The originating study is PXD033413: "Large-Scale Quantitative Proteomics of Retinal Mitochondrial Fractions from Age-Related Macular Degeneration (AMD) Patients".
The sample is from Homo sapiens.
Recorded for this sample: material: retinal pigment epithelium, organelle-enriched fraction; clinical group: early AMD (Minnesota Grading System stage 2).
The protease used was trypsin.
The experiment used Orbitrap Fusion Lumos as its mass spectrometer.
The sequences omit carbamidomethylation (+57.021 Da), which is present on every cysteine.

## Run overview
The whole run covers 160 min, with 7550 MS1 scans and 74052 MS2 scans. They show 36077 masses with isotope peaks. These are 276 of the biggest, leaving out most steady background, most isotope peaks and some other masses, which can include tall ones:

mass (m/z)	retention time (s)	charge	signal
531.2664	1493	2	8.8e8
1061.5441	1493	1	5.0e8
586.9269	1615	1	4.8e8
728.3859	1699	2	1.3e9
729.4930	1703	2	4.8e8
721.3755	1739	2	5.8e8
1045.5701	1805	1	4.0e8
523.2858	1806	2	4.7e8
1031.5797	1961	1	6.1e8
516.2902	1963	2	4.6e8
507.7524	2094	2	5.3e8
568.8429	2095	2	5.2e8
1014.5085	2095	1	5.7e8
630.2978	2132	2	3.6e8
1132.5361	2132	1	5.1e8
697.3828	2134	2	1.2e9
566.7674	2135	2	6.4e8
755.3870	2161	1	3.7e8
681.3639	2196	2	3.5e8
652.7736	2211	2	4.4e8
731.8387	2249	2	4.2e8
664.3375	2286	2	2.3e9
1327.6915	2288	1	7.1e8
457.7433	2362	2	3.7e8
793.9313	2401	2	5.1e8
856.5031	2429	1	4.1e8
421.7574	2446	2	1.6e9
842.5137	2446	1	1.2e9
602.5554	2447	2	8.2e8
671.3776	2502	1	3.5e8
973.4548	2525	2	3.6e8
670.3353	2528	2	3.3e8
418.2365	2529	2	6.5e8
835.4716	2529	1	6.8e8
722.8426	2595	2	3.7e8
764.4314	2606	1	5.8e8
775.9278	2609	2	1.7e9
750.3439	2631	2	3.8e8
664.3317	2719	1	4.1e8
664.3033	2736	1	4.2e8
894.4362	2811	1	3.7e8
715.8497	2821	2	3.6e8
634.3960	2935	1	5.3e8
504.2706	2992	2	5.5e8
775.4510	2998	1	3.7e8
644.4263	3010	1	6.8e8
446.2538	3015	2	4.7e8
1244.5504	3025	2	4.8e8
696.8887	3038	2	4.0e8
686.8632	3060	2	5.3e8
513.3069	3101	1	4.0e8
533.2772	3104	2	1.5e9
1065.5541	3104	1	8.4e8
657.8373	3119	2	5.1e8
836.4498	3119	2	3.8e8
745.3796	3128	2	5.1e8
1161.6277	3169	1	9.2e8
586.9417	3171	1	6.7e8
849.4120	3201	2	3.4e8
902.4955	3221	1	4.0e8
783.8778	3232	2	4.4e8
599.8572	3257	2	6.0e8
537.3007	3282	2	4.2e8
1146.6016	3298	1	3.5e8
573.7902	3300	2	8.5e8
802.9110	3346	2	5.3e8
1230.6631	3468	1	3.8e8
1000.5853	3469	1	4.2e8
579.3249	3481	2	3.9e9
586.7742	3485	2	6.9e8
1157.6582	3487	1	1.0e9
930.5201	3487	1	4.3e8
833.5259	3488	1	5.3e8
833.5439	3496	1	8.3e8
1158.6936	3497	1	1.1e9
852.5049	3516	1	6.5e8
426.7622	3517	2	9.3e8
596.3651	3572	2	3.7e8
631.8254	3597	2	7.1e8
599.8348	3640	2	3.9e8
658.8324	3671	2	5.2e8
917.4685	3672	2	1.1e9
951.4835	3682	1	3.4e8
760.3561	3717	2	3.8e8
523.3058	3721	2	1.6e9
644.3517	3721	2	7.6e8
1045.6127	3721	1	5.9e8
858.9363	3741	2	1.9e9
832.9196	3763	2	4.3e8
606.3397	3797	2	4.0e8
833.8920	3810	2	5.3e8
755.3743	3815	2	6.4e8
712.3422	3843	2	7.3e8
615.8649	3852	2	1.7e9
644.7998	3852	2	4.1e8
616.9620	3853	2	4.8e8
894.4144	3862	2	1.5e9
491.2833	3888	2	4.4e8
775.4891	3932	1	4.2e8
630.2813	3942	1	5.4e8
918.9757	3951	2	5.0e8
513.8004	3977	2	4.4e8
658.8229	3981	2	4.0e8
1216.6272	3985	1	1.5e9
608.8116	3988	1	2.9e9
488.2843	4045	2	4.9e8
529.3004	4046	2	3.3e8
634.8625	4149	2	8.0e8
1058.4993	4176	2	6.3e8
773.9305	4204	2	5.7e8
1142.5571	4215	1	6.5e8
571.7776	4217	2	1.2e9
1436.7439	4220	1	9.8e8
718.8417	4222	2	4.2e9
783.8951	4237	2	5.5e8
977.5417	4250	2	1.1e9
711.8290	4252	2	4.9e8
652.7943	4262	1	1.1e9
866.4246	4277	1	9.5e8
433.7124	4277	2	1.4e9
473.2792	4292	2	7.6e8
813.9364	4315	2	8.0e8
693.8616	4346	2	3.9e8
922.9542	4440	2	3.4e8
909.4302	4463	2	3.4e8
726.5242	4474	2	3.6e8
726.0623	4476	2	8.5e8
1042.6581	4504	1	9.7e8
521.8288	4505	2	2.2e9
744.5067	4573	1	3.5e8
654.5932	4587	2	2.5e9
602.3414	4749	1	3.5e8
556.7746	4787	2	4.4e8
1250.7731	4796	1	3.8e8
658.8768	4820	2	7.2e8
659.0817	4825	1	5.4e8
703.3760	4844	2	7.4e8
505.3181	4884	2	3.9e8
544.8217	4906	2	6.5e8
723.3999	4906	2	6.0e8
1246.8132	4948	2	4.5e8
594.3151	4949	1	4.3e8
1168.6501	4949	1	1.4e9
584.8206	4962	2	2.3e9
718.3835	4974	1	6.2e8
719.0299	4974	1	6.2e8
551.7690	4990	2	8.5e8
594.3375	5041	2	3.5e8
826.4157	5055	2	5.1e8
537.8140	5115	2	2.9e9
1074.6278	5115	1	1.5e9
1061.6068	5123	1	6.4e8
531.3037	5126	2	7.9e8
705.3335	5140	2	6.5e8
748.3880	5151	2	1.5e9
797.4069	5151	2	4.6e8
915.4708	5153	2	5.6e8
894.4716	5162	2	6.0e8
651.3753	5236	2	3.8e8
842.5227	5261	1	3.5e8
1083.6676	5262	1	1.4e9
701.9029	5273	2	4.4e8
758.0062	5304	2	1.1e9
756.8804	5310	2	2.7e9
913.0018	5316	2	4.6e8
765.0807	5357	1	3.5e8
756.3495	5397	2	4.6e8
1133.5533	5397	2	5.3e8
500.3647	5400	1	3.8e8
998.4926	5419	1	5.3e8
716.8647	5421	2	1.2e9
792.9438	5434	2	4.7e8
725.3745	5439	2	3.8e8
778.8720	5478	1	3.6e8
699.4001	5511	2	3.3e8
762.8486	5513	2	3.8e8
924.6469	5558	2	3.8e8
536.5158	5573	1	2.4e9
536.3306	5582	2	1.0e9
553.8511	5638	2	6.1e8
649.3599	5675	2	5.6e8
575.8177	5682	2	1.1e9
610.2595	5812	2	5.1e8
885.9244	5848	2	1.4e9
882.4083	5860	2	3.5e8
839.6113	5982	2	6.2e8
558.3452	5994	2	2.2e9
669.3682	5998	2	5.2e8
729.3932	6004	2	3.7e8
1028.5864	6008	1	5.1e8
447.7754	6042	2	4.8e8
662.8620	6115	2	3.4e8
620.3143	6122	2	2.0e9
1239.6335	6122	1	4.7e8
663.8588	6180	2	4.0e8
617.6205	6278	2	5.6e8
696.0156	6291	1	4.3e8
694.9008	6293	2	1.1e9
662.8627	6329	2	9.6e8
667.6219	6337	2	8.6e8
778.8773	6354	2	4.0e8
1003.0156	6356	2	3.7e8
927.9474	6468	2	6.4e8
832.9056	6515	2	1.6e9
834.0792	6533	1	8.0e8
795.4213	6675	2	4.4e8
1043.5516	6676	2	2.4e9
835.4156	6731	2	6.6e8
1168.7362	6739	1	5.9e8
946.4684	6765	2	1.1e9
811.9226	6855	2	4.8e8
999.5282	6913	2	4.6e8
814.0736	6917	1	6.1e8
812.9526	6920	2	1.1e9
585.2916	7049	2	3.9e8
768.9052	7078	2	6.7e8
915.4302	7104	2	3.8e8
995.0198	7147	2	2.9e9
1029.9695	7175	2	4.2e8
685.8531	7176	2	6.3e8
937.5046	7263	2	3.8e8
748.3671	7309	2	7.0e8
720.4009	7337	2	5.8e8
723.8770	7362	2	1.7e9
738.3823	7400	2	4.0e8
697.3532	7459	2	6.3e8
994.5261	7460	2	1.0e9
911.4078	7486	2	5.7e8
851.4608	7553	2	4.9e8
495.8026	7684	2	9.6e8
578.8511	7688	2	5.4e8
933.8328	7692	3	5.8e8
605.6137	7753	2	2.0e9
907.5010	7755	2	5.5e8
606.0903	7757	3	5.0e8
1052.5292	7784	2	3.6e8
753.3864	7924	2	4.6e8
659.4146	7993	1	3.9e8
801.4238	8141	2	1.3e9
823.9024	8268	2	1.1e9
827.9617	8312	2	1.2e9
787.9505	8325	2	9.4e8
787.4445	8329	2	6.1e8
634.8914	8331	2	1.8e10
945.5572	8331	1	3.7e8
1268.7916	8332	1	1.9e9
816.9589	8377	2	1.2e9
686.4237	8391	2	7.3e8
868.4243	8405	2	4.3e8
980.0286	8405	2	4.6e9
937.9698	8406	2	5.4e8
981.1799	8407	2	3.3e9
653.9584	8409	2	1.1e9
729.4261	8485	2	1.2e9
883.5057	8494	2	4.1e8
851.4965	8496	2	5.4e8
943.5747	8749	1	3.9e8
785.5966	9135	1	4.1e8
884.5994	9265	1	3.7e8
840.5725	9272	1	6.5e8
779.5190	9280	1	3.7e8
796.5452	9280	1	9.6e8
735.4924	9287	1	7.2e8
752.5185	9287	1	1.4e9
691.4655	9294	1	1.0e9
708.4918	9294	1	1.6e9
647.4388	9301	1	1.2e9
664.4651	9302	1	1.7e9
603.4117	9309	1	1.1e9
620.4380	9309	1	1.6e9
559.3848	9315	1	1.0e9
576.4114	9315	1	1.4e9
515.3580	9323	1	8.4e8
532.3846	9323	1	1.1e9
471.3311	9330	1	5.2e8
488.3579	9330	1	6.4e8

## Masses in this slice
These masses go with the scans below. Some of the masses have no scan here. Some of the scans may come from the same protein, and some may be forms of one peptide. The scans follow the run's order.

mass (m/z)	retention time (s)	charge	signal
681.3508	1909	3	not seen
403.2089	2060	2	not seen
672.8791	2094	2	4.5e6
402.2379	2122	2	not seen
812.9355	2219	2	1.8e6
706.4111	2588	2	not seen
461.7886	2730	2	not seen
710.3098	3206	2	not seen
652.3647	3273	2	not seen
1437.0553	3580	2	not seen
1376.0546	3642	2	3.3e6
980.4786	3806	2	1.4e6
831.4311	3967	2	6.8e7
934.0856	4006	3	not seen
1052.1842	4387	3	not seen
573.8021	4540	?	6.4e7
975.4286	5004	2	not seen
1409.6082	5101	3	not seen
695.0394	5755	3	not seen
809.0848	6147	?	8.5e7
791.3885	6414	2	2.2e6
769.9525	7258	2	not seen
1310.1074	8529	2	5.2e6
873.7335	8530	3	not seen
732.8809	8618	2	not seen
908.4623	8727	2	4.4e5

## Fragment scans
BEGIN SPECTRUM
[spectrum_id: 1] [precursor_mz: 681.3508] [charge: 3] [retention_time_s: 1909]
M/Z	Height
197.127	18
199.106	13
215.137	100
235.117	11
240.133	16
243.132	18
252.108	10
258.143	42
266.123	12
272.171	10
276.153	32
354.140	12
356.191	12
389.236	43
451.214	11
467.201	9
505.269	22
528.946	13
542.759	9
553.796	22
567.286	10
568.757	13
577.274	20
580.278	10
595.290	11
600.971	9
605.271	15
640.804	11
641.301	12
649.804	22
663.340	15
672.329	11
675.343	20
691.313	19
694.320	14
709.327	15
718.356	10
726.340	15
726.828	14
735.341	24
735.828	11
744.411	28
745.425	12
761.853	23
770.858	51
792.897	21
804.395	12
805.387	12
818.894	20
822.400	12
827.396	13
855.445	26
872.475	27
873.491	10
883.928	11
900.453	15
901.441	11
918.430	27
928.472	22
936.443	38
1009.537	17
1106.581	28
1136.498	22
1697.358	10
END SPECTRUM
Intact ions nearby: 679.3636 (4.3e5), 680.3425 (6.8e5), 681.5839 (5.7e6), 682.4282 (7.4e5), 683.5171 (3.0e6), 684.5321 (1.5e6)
Top candidate: EISQHNINPHQGNAILEK (firm)
From: Sodium/hydrogen exchanger 9 (SLC9A9, Q8IVB4)
Ions assigned: 276.15 = y2; 389.24 = y3; 744.41 = y7; 872.48 = y8; 1009.54 = y9; 505.27 = y9++; 1106.58 = y10; 553.80 = y10++; 900.45 = y16++; 243.13 = b2; 709.33 = b6; 822.40 = b7; 936.44 = b8; 649.80 = b11++; 735.34 = b13++; 770.86 = b14++; 827.40 = b15++; 258.14 = y2-H2O; 855.45 = y8-NH3; 691.31 = b6-H2O; 804.40 = b7-H2O; 918.43 = b8-H2O; 640.80 = b11-H2O++; 641.30 = b11-NH3++; 726.34 = b13-H2O++; 726.83 = b13-NH3++; 761.85 = b14-H2O++; 818.89 = b15-NH3++; 215.14 = a2; 675.34 = parent-H2O+++; 235.12 = int(PH); 252.11 = int(HN); 266.12 = int(QH); 356.19 = int(GNAI); 605.27 = int(PHQGNA)

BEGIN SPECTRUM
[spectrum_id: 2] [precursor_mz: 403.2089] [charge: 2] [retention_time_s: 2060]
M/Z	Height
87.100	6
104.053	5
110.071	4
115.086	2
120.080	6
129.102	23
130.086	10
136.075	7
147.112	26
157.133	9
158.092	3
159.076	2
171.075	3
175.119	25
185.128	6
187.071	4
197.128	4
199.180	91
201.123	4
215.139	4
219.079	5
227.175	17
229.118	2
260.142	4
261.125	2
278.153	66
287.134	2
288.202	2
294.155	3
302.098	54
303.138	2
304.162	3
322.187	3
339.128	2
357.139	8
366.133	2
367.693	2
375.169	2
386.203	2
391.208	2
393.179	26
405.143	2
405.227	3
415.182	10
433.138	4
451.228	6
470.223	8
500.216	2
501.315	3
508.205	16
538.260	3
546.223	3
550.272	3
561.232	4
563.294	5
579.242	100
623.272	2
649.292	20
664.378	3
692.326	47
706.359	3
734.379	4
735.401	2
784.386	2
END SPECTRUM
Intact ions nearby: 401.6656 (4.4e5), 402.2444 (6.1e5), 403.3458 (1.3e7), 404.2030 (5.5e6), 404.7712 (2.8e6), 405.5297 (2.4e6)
Top candidate: LLADDMK (firm)
From: Long-chain-fatty-acid--CoA ligase 5 (ACSL5, Q9ULC5)
Ions assigned: 147.11 = y1; 278.15 = y2; 393.18 = y3; 508.21 = y4; 579.24 = y5; 692.33 = y6; 227.18 = b2; 129.10 = y1-H2O; 130.09 = y1-NH3; 260.14 = y2-H2O; 261.13 = y2-NH3; 375.17 = y3-H2O; 561.23 = y5-H2O; 199.18 = a2; 157.13 = int(LA-CO); 159.08 = int(AD-CO); 185.13 = int(LA); 187.07 = int(AD); 302.10 = int(ADD); 415.18 = int(LADD); 433.14 = int(ADDM); 104.05 = imm M

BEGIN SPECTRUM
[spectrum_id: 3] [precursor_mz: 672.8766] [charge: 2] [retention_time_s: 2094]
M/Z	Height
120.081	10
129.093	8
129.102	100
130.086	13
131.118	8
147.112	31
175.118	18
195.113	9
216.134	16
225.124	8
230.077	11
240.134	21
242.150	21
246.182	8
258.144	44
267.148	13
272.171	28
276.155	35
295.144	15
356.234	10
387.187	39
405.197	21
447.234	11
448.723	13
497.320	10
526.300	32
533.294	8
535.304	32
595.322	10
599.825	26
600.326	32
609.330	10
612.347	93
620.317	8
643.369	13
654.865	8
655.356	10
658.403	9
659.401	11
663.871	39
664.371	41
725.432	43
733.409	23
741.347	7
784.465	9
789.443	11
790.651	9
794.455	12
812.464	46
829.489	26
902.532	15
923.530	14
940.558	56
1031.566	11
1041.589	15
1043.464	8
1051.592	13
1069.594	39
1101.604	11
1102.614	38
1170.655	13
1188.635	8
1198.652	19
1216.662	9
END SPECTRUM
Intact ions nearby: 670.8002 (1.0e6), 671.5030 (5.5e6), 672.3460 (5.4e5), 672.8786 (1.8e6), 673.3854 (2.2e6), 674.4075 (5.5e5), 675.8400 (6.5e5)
Top candidate: RNLLDLSKEEK (firm)
From: 5,6-dihydroxyindole-2-carboxylic acid oxidase (TYRP1, P17643)
Ions assigned: 147.11 = y1; 276.16 = y2; 405.20 = y3; 533.29 = y4; 620.32 = y5; 733.41 = y6; 1188.64 = y10; 497.32 = b4; 612.35 = b5; 725.43 = b6; 812.46 = b7; 940.56 = b8; 1069.59 = b9; 535.30 = b9++; 1198.65 = b10; 599.83 = b10++; 129.10 = y1-H2O; 130.09 = y1-NH3; 258.14 = y2-H2O; 387.19 = y3-H2O; 595.32 = b5-NH3; 794.46 = b7-H2O; 923.53 = b8-NH3; 1051.59 = b9-H2O; 526.30 = b9-H2O++; 784.47 = a7; 1170.66 = a10; 663.87 = parent-H2O++; 664.37 = parent-NH3++; 216.13 = int(SK); 600.33 = b10++ M+1

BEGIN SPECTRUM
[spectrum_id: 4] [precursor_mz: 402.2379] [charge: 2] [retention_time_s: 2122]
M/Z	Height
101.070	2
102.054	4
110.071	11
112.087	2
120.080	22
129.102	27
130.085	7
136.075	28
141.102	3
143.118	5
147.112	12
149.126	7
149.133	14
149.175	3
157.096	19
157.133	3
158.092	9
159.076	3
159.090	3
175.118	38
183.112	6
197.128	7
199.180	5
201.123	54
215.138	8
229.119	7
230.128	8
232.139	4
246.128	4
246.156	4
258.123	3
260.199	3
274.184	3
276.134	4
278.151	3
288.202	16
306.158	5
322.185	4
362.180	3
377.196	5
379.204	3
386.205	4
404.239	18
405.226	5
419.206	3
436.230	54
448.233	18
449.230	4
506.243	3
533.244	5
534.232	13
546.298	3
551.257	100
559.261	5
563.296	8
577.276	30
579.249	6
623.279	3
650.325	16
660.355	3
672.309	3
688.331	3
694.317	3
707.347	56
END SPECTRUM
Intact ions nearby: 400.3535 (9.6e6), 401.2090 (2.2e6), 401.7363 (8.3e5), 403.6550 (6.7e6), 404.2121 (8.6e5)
Top candidate: no peptide assigned

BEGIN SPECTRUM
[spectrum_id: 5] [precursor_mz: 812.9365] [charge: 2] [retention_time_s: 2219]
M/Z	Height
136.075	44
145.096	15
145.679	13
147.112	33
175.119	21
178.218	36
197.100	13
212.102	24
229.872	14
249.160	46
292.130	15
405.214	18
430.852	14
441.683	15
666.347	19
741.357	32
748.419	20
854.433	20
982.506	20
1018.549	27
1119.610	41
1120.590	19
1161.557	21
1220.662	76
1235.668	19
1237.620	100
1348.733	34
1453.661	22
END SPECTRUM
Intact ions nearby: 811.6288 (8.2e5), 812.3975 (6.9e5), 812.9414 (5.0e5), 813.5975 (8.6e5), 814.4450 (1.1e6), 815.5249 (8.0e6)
Top candidate: IYQTTTERPFIQK (firm)
From: Autophagy protein 5 (ATG5, Q9H1Y0)
Ions assigned: 147.11 = y1; 1119.61 = y9; 1220.66 = y10; 1348.73 = y11; 405.21 = b3; 1237.62 = b10; 666.35 = y11-NH3++; 249.16 = a2; 292.13 = int(YQ); 136.08 = imm Y

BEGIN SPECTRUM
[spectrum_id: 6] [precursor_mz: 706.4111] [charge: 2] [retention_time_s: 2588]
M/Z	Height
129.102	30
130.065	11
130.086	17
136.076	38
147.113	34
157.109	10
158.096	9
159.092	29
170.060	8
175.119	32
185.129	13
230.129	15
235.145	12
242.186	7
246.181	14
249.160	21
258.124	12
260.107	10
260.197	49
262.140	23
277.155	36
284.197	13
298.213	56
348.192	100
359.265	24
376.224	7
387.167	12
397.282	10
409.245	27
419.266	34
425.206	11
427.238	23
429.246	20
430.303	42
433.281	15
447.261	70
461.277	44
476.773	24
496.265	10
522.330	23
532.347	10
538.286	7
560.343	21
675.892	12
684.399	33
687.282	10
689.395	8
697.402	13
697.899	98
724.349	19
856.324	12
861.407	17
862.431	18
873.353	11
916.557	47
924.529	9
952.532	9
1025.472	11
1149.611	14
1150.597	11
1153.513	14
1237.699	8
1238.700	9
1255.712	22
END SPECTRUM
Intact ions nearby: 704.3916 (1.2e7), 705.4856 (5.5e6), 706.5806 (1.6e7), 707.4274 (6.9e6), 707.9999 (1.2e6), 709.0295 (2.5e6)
Top candidate: RTTHPLFVIATR (good)
From: 5,6-dihydroxyindole-2-carboxylic acid oxidase (TYRP1, P17643)
Ions assigned: 175.12 = y1; 916.56 = y8; 1255.71 = y11; 496.27 = b4; 427.24 = b7++; 952.53 = b8; 476.77 = b8++; 1237.70 = b11; 157.11 = y1-H2O; 689.40 = y6-NH3; 1238.70 = y11-NH3; 697.40 = parent-H2O++; 697.90 = parent-NH3++; 284.20 = int(VIA)

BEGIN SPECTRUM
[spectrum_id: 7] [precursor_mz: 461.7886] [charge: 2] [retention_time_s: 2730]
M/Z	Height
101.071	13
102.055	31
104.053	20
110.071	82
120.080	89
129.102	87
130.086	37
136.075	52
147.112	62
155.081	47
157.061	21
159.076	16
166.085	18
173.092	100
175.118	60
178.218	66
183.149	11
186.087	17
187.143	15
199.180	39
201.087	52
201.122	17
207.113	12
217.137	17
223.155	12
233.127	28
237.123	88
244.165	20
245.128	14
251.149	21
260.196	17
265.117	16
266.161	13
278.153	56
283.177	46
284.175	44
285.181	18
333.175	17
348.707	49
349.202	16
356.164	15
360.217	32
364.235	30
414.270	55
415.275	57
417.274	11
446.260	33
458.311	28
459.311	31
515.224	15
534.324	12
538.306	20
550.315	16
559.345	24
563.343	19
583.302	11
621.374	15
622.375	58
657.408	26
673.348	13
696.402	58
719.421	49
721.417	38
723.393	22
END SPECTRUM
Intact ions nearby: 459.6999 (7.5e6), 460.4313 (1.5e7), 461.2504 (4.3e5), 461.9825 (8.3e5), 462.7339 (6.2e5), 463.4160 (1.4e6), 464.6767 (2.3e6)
Top candidate: LIHLLGEK (firm)
From: Patatin-like phospholipase domain-containing protein 7 (PNPLA7, Q6ZV29)
Ions assigned: 147.11 = y1; 333.18 = y3; 446.26 = y4; 559.35 = y5; 696.40 = y6; 348.71 = y6++; 364.24 = b3; 129.10 = y1-H2O; 130.09 = y1-NH3; 459.31 = b4-H2O; 199.18 = a2; 102.06 = imm E; 110.07 = imm H

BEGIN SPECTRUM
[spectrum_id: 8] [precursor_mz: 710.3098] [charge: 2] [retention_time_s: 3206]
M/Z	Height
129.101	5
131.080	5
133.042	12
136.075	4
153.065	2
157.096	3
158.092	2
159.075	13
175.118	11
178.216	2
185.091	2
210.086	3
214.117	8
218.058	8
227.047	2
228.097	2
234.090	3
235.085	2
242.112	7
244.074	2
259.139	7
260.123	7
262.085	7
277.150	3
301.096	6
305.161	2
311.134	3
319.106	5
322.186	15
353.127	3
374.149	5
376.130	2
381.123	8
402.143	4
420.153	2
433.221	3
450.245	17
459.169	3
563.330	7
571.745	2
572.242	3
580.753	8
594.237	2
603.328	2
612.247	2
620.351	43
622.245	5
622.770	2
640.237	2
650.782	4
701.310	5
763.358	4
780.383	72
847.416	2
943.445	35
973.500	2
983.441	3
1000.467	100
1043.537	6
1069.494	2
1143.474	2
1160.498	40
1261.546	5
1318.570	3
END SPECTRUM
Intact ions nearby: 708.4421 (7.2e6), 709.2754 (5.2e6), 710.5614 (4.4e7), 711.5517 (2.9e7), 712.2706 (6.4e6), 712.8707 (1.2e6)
Top candidate: TGTCGYCGLQFR (firm)
From: NADH dehydrogenase [ubiquinone] iron-sulfur protein 6, mitochondrial (NDUFS6, O75380)
Ions assigned: 175.12 = y1; 322.19 = y2; 450.25 = y3; 563.33 = y4; 620.35 = y5; 780.38 = y6; 943.45 = y7; 1000.47 = y8; 1160.50 = y9; 580.75 = y9++; 1261.55 = y10; 1318.57 = y11; 159.08 = b2; 260.12 = b3; 420.15 = b4; 640.24 = b6; 158.09 = y1-NH3; 305.16 = y2-NH3; 433.22 = y3-NH3; 603.33 = y5-NH3; 763.36 = y6-NH3; 983.44 = y8-NH3; 1143.47 = y9-NH3; 572.24 = y9-NH3++; 650.78 = y11-H2O++; 242.11 = b3-H2O; 402.14 = b4-H2O; 459.17 = b5-H2O; 131.08 = a2; 612.25 = a6; 701.31 = parent-H2O++; 218.06 = int(CG); 234.09 = int(TC-CO); 244.07 = int(TC-H2O); 262.09 = int(TC); 301.10 = int(GTC-H2O); 319.11 = int(GTC); 376.13 = int(GTCG); 381.12 = int(CGY); 133.04 = imm C(cam); 136.08 = imm Y

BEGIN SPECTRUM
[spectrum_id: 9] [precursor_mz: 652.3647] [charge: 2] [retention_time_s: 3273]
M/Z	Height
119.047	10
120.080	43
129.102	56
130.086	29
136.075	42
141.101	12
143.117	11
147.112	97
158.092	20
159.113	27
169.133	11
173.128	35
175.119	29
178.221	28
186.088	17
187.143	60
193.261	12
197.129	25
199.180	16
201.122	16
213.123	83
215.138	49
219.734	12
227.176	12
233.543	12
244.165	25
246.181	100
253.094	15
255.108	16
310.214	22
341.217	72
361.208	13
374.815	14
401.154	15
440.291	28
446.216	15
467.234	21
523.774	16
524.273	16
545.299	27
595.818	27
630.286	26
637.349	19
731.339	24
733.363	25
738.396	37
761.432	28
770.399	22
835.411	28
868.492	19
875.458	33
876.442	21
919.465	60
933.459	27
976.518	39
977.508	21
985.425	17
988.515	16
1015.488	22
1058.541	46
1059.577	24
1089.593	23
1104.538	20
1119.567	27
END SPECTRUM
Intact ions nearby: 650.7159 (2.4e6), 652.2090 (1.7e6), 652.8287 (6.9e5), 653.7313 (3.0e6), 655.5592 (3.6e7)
Top candidate: ITLTHTLYDVK (firm)
From: Kinesin-like protein KIF13B (KIF13B, Q9NQT8)
Ions assigned: 147.11 = y1; 246.18 = y2; 361.21 = y3; 524.27 = y4; 637.35 = y5; 738.40 = y6; 875.46 = y7; 976.52 = y8; 1089.59 = y9; 545.30 = y9++; 595.82 = y10++; 215.14 = b2; 1058.54 = b9; 129.10 = y1-H2O; 130.09 = y1-NH3; 197.13 = b2-H2O; 310.21 = b3-H2O; 187.14 = a2; 136.08 = imm Y

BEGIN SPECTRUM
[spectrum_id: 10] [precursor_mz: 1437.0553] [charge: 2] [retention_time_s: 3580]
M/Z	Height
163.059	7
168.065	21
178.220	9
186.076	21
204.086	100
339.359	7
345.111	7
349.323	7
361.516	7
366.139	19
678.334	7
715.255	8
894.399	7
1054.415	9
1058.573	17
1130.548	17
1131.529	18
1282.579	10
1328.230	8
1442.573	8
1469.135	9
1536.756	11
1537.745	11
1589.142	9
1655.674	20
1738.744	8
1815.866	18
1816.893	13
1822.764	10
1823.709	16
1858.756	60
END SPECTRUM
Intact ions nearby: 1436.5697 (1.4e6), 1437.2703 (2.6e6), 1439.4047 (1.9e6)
Top candidate: N[+1216.4229]VCDICTDDLMGSR selected as M+1 (good)
From: 5,6-dihydroxyindole-2-carboxylic acid oxidase (TYRP1, P17643)
Ions assigned: 678.33 = y6; 894.40 = y8; 1054.42 = y9; 1442.57 = y12; 168.07 = ox HexNAc-2H2O; 186.08 = ox HexNAc-H2O; 204.09 = ox HexNAc; 366.14 = ox HexHexNAc; 1655.67 = Y0; 1858.76 = Y1

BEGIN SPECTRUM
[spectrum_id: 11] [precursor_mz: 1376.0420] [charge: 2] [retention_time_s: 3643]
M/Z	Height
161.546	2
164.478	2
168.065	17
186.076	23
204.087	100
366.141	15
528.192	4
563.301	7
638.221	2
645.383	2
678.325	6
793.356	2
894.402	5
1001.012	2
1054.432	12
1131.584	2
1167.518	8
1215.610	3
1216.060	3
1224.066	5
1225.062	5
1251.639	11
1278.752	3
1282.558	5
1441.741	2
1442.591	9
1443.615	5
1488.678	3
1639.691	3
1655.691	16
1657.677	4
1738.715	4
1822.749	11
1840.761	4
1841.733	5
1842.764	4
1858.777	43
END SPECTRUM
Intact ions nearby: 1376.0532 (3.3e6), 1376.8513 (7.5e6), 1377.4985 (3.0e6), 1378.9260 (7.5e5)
Top candidate: N[+1095.3966]VCDICTDDLMGSR (good)
From: 5,6-dihydroxyindole-2-carboxylic acid oxidase (TYRP1, P17643)
Ions assigned: 563.30 = y5; 678.33 = y6; 793.36 = y7; 894.40 = y8; 1054.43 = y9; 1167.52 = y10; 1282.56 = y11; 1442.59 = y12; 168.07 = ox HexNAc-2H2O; 186.08 = ox HexNAc-H2O; 204.09 = ox HexNAc; 366.14 = ox HexHexNAc; 528.19 = ox Hex2HexNAc; 1655.69 = Y0; 1858.78 = Y1

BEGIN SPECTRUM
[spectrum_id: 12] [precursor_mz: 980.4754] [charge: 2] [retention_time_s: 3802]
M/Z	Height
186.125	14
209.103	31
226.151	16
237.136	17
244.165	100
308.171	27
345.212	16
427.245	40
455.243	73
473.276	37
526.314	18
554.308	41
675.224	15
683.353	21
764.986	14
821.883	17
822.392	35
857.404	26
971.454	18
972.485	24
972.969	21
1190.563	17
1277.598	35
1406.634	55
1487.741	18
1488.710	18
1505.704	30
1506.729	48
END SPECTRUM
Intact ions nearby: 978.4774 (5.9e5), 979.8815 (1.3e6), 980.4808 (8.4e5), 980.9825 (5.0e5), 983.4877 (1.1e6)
Top candidate: FVAHVESTCLLDDAGTPK (firm)
From: HLA class II histocompatibility antigen, DM beta chain (HLA-DMB, P28068)
Ions assigned: 244.17 = y2; 345.21 = y3; 473.28 = y5; 1190.56 = y11; 1277.60 = y12; 1406.63 = y13; 1505.70 = y14; 821.88 = y15++; 857.40 = y16++; 455.24 = b4; 554.31 = b5; 683.35 = b6; 1488.71 = y14-NH3; 427.25 = a4; 526.31 = a5; 971.45 = parent-H2O++; 209.10 = int(AH); 308.17 = int(VAH)

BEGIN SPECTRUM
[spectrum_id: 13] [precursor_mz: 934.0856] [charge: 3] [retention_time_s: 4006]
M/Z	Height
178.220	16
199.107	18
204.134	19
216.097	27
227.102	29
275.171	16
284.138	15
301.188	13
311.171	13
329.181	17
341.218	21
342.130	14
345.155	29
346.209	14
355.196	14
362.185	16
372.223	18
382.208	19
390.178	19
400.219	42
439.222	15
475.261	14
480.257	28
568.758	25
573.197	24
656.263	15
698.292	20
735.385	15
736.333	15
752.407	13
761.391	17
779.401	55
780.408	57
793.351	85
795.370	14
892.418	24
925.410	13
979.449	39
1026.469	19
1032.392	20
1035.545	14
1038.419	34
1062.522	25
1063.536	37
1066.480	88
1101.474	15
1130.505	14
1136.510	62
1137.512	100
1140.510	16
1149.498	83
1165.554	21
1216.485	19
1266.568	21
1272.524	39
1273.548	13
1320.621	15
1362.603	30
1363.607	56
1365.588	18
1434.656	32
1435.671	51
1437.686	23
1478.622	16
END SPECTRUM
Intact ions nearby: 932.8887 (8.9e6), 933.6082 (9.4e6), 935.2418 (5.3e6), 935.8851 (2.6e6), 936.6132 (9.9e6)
Top candidate: QGGFLPGGGSLHSTMTPHGPDADCFEK (tentative)
From: Homogentisate 1,2-dioxygenase (HGD, Q93099), if the peptide is right
Ions assigned: 1038.42 = y9; 1272.52 = y11; 1149.50 = y22++; 390.18 = b4; 362.19 = a4
Looks chimeric with: RPPEPTTPWQEDPEPEDENLYEK, charge 3, m/z 932.76; its peaks: 480.26 = b4; 779.40 = b7; 1136.51 = y9; 1362.60 = y11; 1434.66 = b12

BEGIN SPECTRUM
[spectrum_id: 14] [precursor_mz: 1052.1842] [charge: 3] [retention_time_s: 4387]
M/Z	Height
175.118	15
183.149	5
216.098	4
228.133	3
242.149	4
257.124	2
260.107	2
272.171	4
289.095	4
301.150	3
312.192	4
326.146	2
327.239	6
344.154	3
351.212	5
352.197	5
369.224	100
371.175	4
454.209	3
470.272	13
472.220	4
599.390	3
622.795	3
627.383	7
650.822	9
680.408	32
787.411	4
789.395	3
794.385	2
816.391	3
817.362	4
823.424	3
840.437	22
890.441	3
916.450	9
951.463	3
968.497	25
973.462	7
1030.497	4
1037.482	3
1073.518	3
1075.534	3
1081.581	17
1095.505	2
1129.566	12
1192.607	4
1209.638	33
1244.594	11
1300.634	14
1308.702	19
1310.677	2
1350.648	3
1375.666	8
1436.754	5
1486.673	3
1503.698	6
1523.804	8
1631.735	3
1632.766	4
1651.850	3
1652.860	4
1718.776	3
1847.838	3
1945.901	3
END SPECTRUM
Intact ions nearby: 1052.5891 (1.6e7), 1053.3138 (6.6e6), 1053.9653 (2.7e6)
Top candidate: KVVSNVCEGGVDMQQSQVQLQCPLTPPR (firm)
From: VPS10 domain-containing receptor SorCS2 (SORCS2, Q96PQ0)
Ions assigned: 175.12 = y1; 272.17 = y2; 369.22 = y3; 470.27 = y4; 680.41 = y6; 840.44 = y7; 968.50 = y8; 1081.58 = y9; 1209.64 = y10; 1308.70 = y11; 1436.75 = y12; 1523.80 = y13; 1651.85 = y14; 327.24 = b3; 627.38 = b6; 787.41 = b7; 916.45 = b8; 973.46 = b9; 1030.50 = b10; 1129.57 = b11; 1244.59 = b12; 622.80 = b12++; 1503.70 = b14; 1631.74 = b15; 1718.78 = b16; 1945.90 = b18; 1037.48 = b19++; 351.21 = y3-H2O; 352.20 = y3-NH3; 823.42 = y7-NH3; 951.46 = y8-NH3; 1192.61 = y10-NH3; 1486.67 = b14-NH3; 599.39 = a6; 216.10 = int(QS); 228.13 = int(QV); 242.15 = int(QL); 257.12 = int(QQ); 260.11 = int(VC); 289.10 = int(QC); 301.15 = int(VSN); 312.19 = int(PLT); 326.15 = int(QQS-H2O); 344.15 = int(QQS); 371.18 = int(CPL); 472.22 = int(CPLT); 1652.86 = y14 M+1

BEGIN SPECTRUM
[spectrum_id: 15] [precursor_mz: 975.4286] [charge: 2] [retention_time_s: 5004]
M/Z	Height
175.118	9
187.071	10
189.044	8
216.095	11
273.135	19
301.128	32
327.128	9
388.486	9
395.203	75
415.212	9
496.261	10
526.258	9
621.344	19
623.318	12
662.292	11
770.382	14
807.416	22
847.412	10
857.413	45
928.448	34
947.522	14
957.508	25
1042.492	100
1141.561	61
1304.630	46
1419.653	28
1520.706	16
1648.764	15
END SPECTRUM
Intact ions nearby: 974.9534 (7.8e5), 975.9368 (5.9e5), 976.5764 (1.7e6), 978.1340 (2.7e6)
Top candidate: GEENTDYVNASFIDGYR (firm)
From: Receptor-type tyrosine-protein phosphatase alpha (PTPRA, P18433)
Ions assigned: 175.12 = y1; 395.20 = y3; 623.32 = y5; 770.38 = y6; 857.41 = y7; 928.45 = y8; 1042.49 = y9; 1141.56 = y10; 1304.63 = y11; 1419.65 = y12; 1520.71 = y13; 187.07 = b2; 216.10 = int(NT)

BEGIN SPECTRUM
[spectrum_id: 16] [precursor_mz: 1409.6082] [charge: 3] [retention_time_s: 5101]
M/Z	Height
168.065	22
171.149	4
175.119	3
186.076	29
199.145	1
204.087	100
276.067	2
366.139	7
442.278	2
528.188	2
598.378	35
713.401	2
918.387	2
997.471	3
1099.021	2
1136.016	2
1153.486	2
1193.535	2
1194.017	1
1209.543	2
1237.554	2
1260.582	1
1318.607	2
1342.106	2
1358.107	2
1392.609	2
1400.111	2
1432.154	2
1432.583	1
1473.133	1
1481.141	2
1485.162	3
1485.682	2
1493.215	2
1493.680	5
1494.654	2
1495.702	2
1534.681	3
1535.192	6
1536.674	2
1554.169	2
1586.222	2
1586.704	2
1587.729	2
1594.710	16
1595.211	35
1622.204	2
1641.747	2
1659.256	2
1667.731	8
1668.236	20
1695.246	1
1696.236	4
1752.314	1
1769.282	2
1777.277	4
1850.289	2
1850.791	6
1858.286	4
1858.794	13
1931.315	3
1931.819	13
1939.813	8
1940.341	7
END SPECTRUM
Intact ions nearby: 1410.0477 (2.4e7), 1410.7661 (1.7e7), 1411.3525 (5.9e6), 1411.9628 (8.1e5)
Top candidate: VVCDSLEDYDTLGTLCN[+1241.4545]STEDGPIRR (good)
From: 5,6-dihydroxyindole-2-carboxylic acid oxidase (TYRP1, P17643)
Ions assigned: 175.12 = y1; 598.38 = y5; 713.40 = y6; 199.15 = b2; 918.39 = b8; 1392.61 = b12-H2O; 171.15 = a2; 168.07 = ox HexNAc-2H2O; 186.08 = ox HexNAc-H2O; 204.09 = ox HexNAc; 366.14 = ox HexHexNAc; 528.19 = ox Hex2HexNAc; 1594.71 = Y1++; 1769.28 = Y2+Fuc++; 1777.28 = Y3++; 276.07 = int(CD); 1595.21 = Y1++ M+1

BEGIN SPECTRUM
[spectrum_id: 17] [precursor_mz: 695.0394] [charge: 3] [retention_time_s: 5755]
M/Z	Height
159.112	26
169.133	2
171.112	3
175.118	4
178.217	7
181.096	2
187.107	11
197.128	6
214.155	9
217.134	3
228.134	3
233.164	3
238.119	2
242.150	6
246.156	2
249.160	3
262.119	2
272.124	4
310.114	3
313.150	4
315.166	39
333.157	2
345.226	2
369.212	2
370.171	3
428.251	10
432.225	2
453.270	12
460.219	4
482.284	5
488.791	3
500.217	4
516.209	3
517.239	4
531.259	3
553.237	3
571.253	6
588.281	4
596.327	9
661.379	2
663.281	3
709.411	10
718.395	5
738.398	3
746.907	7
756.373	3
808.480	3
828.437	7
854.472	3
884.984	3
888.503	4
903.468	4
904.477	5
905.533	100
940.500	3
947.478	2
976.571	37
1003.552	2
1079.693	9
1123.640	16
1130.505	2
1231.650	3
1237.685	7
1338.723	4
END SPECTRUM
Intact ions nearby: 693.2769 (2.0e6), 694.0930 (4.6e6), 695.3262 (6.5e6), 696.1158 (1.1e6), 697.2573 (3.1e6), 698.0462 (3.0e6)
Top candidate: SVQLYGPTNFAPVINHVAR (firm)
From: Copine-8 (CPNE8, Q86YQ8)
Ions assigned: 175.12 = y1; 246.16 = y2; 345.23 = y3; 482.28 = y4; 596.33 = y5; 709.41 = y6; 808.48 = y7; 905.53 = y8; 453.27 = y8++; 976.57 = y9; 488.79 = y9++; 1123.64 = y10; 1237.69 = y11; 1338.72 = y12; 718.40 = y13++; 746.91 = y14++; 828.44 = y15++; 884.98 = y16++; 187.11 = b2; 315.17 = b3; 428.25 = b4; 888.50 = y8-NH3; 738.40 = y14-NH3++; 940.50 = y17-NH3++; 159.11 = a2; 169.13 = int(PV-CO); 171.11 = int(VA); 197.13 = int(PV); 214.16 = int(QL-CO); 228.13 = int(VQ); 242.15 = int(QL); 262.12 = int(NF); 313.15 = int(PTN); 333.16 = int(NFA); 370.17 = int(GPTN); 460.22 = int(PTNF); 531.26 = int(PTNFA)

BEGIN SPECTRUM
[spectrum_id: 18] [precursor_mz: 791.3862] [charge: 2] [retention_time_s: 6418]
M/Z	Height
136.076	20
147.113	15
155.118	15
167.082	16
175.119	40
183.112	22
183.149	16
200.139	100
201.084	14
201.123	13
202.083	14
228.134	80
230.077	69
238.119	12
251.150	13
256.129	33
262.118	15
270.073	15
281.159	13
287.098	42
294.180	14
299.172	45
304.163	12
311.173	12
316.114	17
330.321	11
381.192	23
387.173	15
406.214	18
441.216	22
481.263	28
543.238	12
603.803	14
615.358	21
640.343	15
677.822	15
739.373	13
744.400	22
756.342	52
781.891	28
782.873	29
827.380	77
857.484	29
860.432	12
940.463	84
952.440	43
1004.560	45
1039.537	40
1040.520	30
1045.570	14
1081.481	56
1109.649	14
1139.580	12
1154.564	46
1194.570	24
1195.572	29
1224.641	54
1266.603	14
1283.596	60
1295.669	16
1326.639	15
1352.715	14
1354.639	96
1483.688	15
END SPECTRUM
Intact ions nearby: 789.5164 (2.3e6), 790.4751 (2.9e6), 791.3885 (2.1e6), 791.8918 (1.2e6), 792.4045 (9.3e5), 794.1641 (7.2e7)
Top candidate: NLAEDVLAWEHER (firm)
From: BOS complex subunit NCLN (NCLN, Q969V3)
Ions assigned: 175.12 = y1; 304.16 = y2; 441.22 = y3; 756.34 = y5; 827.38 = y6; 940.46 = y7; 1039.54 = y8; 1154.56 = y9; 1283.60 = y10; 1354.64 = y11; 677.82 = y11++; 228.13 = b2; 299.17 = b3; 543.24 = b5; 281.16 = b3-H2O; 200.14 = a2; 782.87 = parent-NH3++; 316.11 = int(AED)

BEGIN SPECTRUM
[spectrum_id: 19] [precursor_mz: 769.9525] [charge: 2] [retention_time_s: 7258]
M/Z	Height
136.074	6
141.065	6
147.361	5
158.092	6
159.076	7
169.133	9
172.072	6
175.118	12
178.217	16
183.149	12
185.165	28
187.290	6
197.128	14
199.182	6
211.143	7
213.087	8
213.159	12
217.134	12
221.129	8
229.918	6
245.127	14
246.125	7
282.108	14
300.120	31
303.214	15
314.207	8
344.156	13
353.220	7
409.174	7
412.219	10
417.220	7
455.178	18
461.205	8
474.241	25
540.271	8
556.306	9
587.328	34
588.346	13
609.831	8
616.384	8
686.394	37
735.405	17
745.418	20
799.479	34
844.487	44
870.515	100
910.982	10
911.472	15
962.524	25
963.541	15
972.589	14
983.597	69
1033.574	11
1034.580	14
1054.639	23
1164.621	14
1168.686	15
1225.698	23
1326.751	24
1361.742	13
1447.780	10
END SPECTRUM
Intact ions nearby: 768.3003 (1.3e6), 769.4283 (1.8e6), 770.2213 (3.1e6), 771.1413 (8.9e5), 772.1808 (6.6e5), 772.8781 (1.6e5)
Top candidate: VLTGNAIALVLGGGGAR (firm)
From: Patatin-like phospholipase domain-containing protein 7 (PNPLA7, Q6ZV29)
Ions assigned: 175.12 = y1; 417.22 = y5; 474.24 = y6; 587.33 = y7; 686.39 = y8; 799.48 = y9; 870.52 = y10; 983.60 = y11; 1054.64 = y12; 1168.69 = y13; 1225.70 = y14; 1326.75 = y15; 213.16 = b2; 314.21 = b3; 556.31 = b6; 158.09 = y1-NH3; 353.22 = b4-H2O; 185.17 = a2; 141.07 = int(TG-H2O); 159.08 = int(TG); 172.07 = int(GN); 344.16 = int(TGNA)

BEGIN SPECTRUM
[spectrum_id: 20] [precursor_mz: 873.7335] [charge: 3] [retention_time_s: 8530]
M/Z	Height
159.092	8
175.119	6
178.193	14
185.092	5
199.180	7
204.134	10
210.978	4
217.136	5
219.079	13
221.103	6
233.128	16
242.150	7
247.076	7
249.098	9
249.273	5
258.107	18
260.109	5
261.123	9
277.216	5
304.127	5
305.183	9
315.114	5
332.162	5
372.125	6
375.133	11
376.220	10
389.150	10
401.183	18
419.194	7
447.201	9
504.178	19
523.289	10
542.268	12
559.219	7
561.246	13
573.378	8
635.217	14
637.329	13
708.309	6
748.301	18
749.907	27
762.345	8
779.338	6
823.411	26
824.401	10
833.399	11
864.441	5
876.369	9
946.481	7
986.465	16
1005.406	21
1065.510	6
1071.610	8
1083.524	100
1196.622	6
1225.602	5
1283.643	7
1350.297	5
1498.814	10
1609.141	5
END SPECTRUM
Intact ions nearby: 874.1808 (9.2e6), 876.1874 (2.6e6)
Top candidate: DMQEMLQEPSFSLPYWNFATGK (firm)
From: 5,6-dihydroxyindole-2-carboxylic acid oxidase (TYRP1, P17643)
Ions assigned: 204.13 = y2; 305.18 = y3; 376.22 = y4; 523.29 = y5; 637.33 = y6; 823.41 = y7; 986.47 = y8; 1083.52 = y9; 542.27 = y9++; 1196.62 = y10; 1283.64 = y11; 247.08 = b2; 375.13 = b3; 504.18 = b4; 635.22 = b5; 748.30 = b6; 876.37 = b7; 1005.41 = b8; 1065.51 = y9-H2O; 219.08 = a2; 185.09 = int(PS); 233.13 = int(PY-CO); 242.15 = int(LQ); 258.11 = int(QE); 261.12 = int(PY); 332.16 = int(PSF); 389.15 = int(MQE); 419.19 = int(PSFS); 447.20 = int(PYW); 561.25 = int(PYWN); 159.09 = imm W

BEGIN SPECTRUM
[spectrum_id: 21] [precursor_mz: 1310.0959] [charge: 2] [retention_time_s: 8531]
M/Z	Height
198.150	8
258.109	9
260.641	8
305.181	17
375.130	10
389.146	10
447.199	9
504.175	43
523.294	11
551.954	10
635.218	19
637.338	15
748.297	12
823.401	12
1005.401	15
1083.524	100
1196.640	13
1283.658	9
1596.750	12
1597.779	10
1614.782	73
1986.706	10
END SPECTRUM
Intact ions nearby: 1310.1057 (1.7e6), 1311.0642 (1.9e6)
The same neutral mass as scan 20, at another charge and at about the same time. Shared peaks include scan 20's b6, b8, y3, y5, y6, y7, y9 and y11.
Top candidate: DMQEMLQEPSFSLPYWNFATGK (firm)
From: 5,6-dihydroxyindole-2-carboxylic acid oxidase (TYRP1, P17643)
Ions assigned: 305.18 = y3; 523.29 = y5; 637.34 = y6; 823.40 = y7; 1083.52 = y9; 1283.66 = y11; 1614.78 = y14; 375.13 = b3; 504.18 = b4; 635.22 = b5; 748.30 = b6; 1005.40 = b8; 1597.78 = y14-NH3; 258.11 = int(QE); 389.15 = int(MQE); 447.20 = int(PYW)

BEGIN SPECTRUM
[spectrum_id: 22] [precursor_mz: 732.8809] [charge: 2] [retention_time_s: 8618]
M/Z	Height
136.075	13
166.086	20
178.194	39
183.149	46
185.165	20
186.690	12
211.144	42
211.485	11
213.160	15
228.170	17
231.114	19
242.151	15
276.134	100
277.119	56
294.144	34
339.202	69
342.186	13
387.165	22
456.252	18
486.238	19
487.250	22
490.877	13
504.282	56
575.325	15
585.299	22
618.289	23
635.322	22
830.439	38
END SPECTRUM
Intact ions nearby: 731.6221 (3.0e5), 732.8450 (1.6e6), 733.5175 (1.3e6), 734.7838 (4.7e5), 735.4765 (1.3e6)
Top candidate: VLDQFQVMPLQF (firm)
From: VPS10 domain-containing receptor SorCS2 (SORCS2, Q96PQ0)
Ions assigned: 166.09 = y1; 294.14 = y2; 504.28 = y4; 635.32 = y5; 213.16 = b2; 830.44 = b7; 276.13 = y2-H2O; 277.12 = y2-NH3; 487.25 = y4-NH3; 618.29 = y5-NH3; 585.30 = b5-H2O; 185.17 = a2; 183.15 = int(PL-CO); 211.14 = int(PL); 231.11 = int(VM); 242.15 = int(LQ); 339.20 = int(PLQ); 342.19 = int(MPL)

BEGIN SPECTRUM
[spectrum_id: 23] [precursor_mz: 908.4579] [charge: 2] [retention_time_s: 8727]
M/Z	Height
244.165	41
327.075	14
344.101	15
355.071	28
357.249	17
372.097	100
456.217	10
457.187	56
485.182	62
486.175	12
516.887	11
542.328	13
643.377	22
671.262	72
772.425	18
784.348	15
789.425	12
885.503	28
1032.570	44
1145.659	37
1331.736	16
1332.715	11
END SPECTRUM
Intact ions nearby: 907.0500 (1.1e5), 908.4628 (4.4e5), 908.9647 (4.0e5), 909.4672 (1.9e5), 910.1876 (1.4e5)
Top candidate: CN[-17.0265]NLWLFLETGQLPK (speculative); else CNN[-17.0265]LWLFLETGQLPK (speculative)
The site of the modification is ambiguous.
From: Transmembrane protein 141 (TMEM141, Q96I45), if the peptide is right
Ions assigned (best match): 244.17 = y2; 357.25 = y3; 542.33 = y5; 643.38 = y6; 772.43 = y7; 885.50 = y8; 1032.57 = y9; 1145.66 = y10; 1331.74 = y11; 372.10 = b3; 485.18 = b4; 671.26 = b5; 784.35 = b6; 355.07 = b3-NH3; 344.10 = a3; 457.19 = a4

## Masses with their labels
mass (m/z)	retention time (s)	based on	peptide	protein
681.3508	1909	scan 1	EISQHNINPHQGNAILEK	SLC9A9
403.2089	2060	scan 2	LLADDMK	ACSL5
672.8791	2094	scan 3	RNLLDLSKEEK	TYRP1
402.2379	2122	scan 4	unknown	-
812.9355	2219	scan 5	IYQTTTERPFIQK	ATG5
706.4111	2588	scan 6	RTTHPLFVIATR	TYRP1
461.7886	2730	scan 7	LIHLLGEK	PNPLA7
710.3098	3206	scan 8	TGTCGYCGLQFR	NDUFS6
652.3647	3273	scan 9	ITLTHTLYDVK	KIF13B
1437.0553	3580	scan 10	N[+1216.4229]VCDICTDDLMGSR selected as M+1	TYRP1
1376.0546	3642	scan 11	N[+1095.3966]VCDICTDDLMGSR	TYRP1
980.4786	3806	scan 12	FVAHVESTCLLDDAGTPK	HLA-DMB
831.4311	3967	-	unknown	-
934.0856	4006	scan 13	QGGFLPGGGSLHSTMTPHGPDADCFEK (uncertain)	HGD, if the peptide is right
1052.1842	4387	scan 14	KVVSNVCEGGVDMQQSQVQLQCPLTPPR	SORCS2
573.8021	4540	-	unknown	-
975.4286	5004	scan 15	GEENTDYVNASFIDGYR	PTPRA
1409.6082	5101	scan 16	VVCDSLEDYDTLGTLCN[+1241.4545]STEDGPIRR	TYRP1
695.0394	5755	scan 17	SVQLYGPTNFAPVINHVAR	CPNE8
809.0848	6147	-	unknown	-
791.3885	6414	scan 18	NLAEDVLAWEHER	NCLN
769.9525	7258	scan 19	VLTGNAIALVLGGGGAR	PNPLA7
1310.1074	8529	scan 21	DMQEMLQEPSFSLPYWNFATGK	TYRP1
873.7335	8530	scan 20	DMQEMLQEPSFSLPYWNFATGK	TYRP1
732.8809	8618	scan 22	VLDQFQVMPLQF	SORCS2
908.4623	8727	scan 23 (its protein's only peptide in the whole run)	CN[-17.0265]NLWLFLETGQLPK (only a guess)	TMEM141, if the peptide is right (rests on one peptide)

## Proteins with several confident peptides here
- Scans 3, 6, 10, 11, 16, 20 and 21: 5 peptides of 5,6-dihydroxyindole-2-carboxylic acid oxidase (TYRP1, P17643). These scans cover residues 131-141, 153-164, 234-269 and 288-313 of its 537 residues.
- Scans 7 and 19: 2 peptides of Patatin-like phospholipase domain-containing protein 7 (PNPLA7, Q6ZV29). These scans cover residues 689-696 and 920-936 of its 1317 residues.
- Scans 14 and 22: 2 peptides of VPS10 domain-containing receptor SorCS2 (SORCS2, Q96PQ0). These scans cover residues 754-781 and 955-966 of its 1159 residues.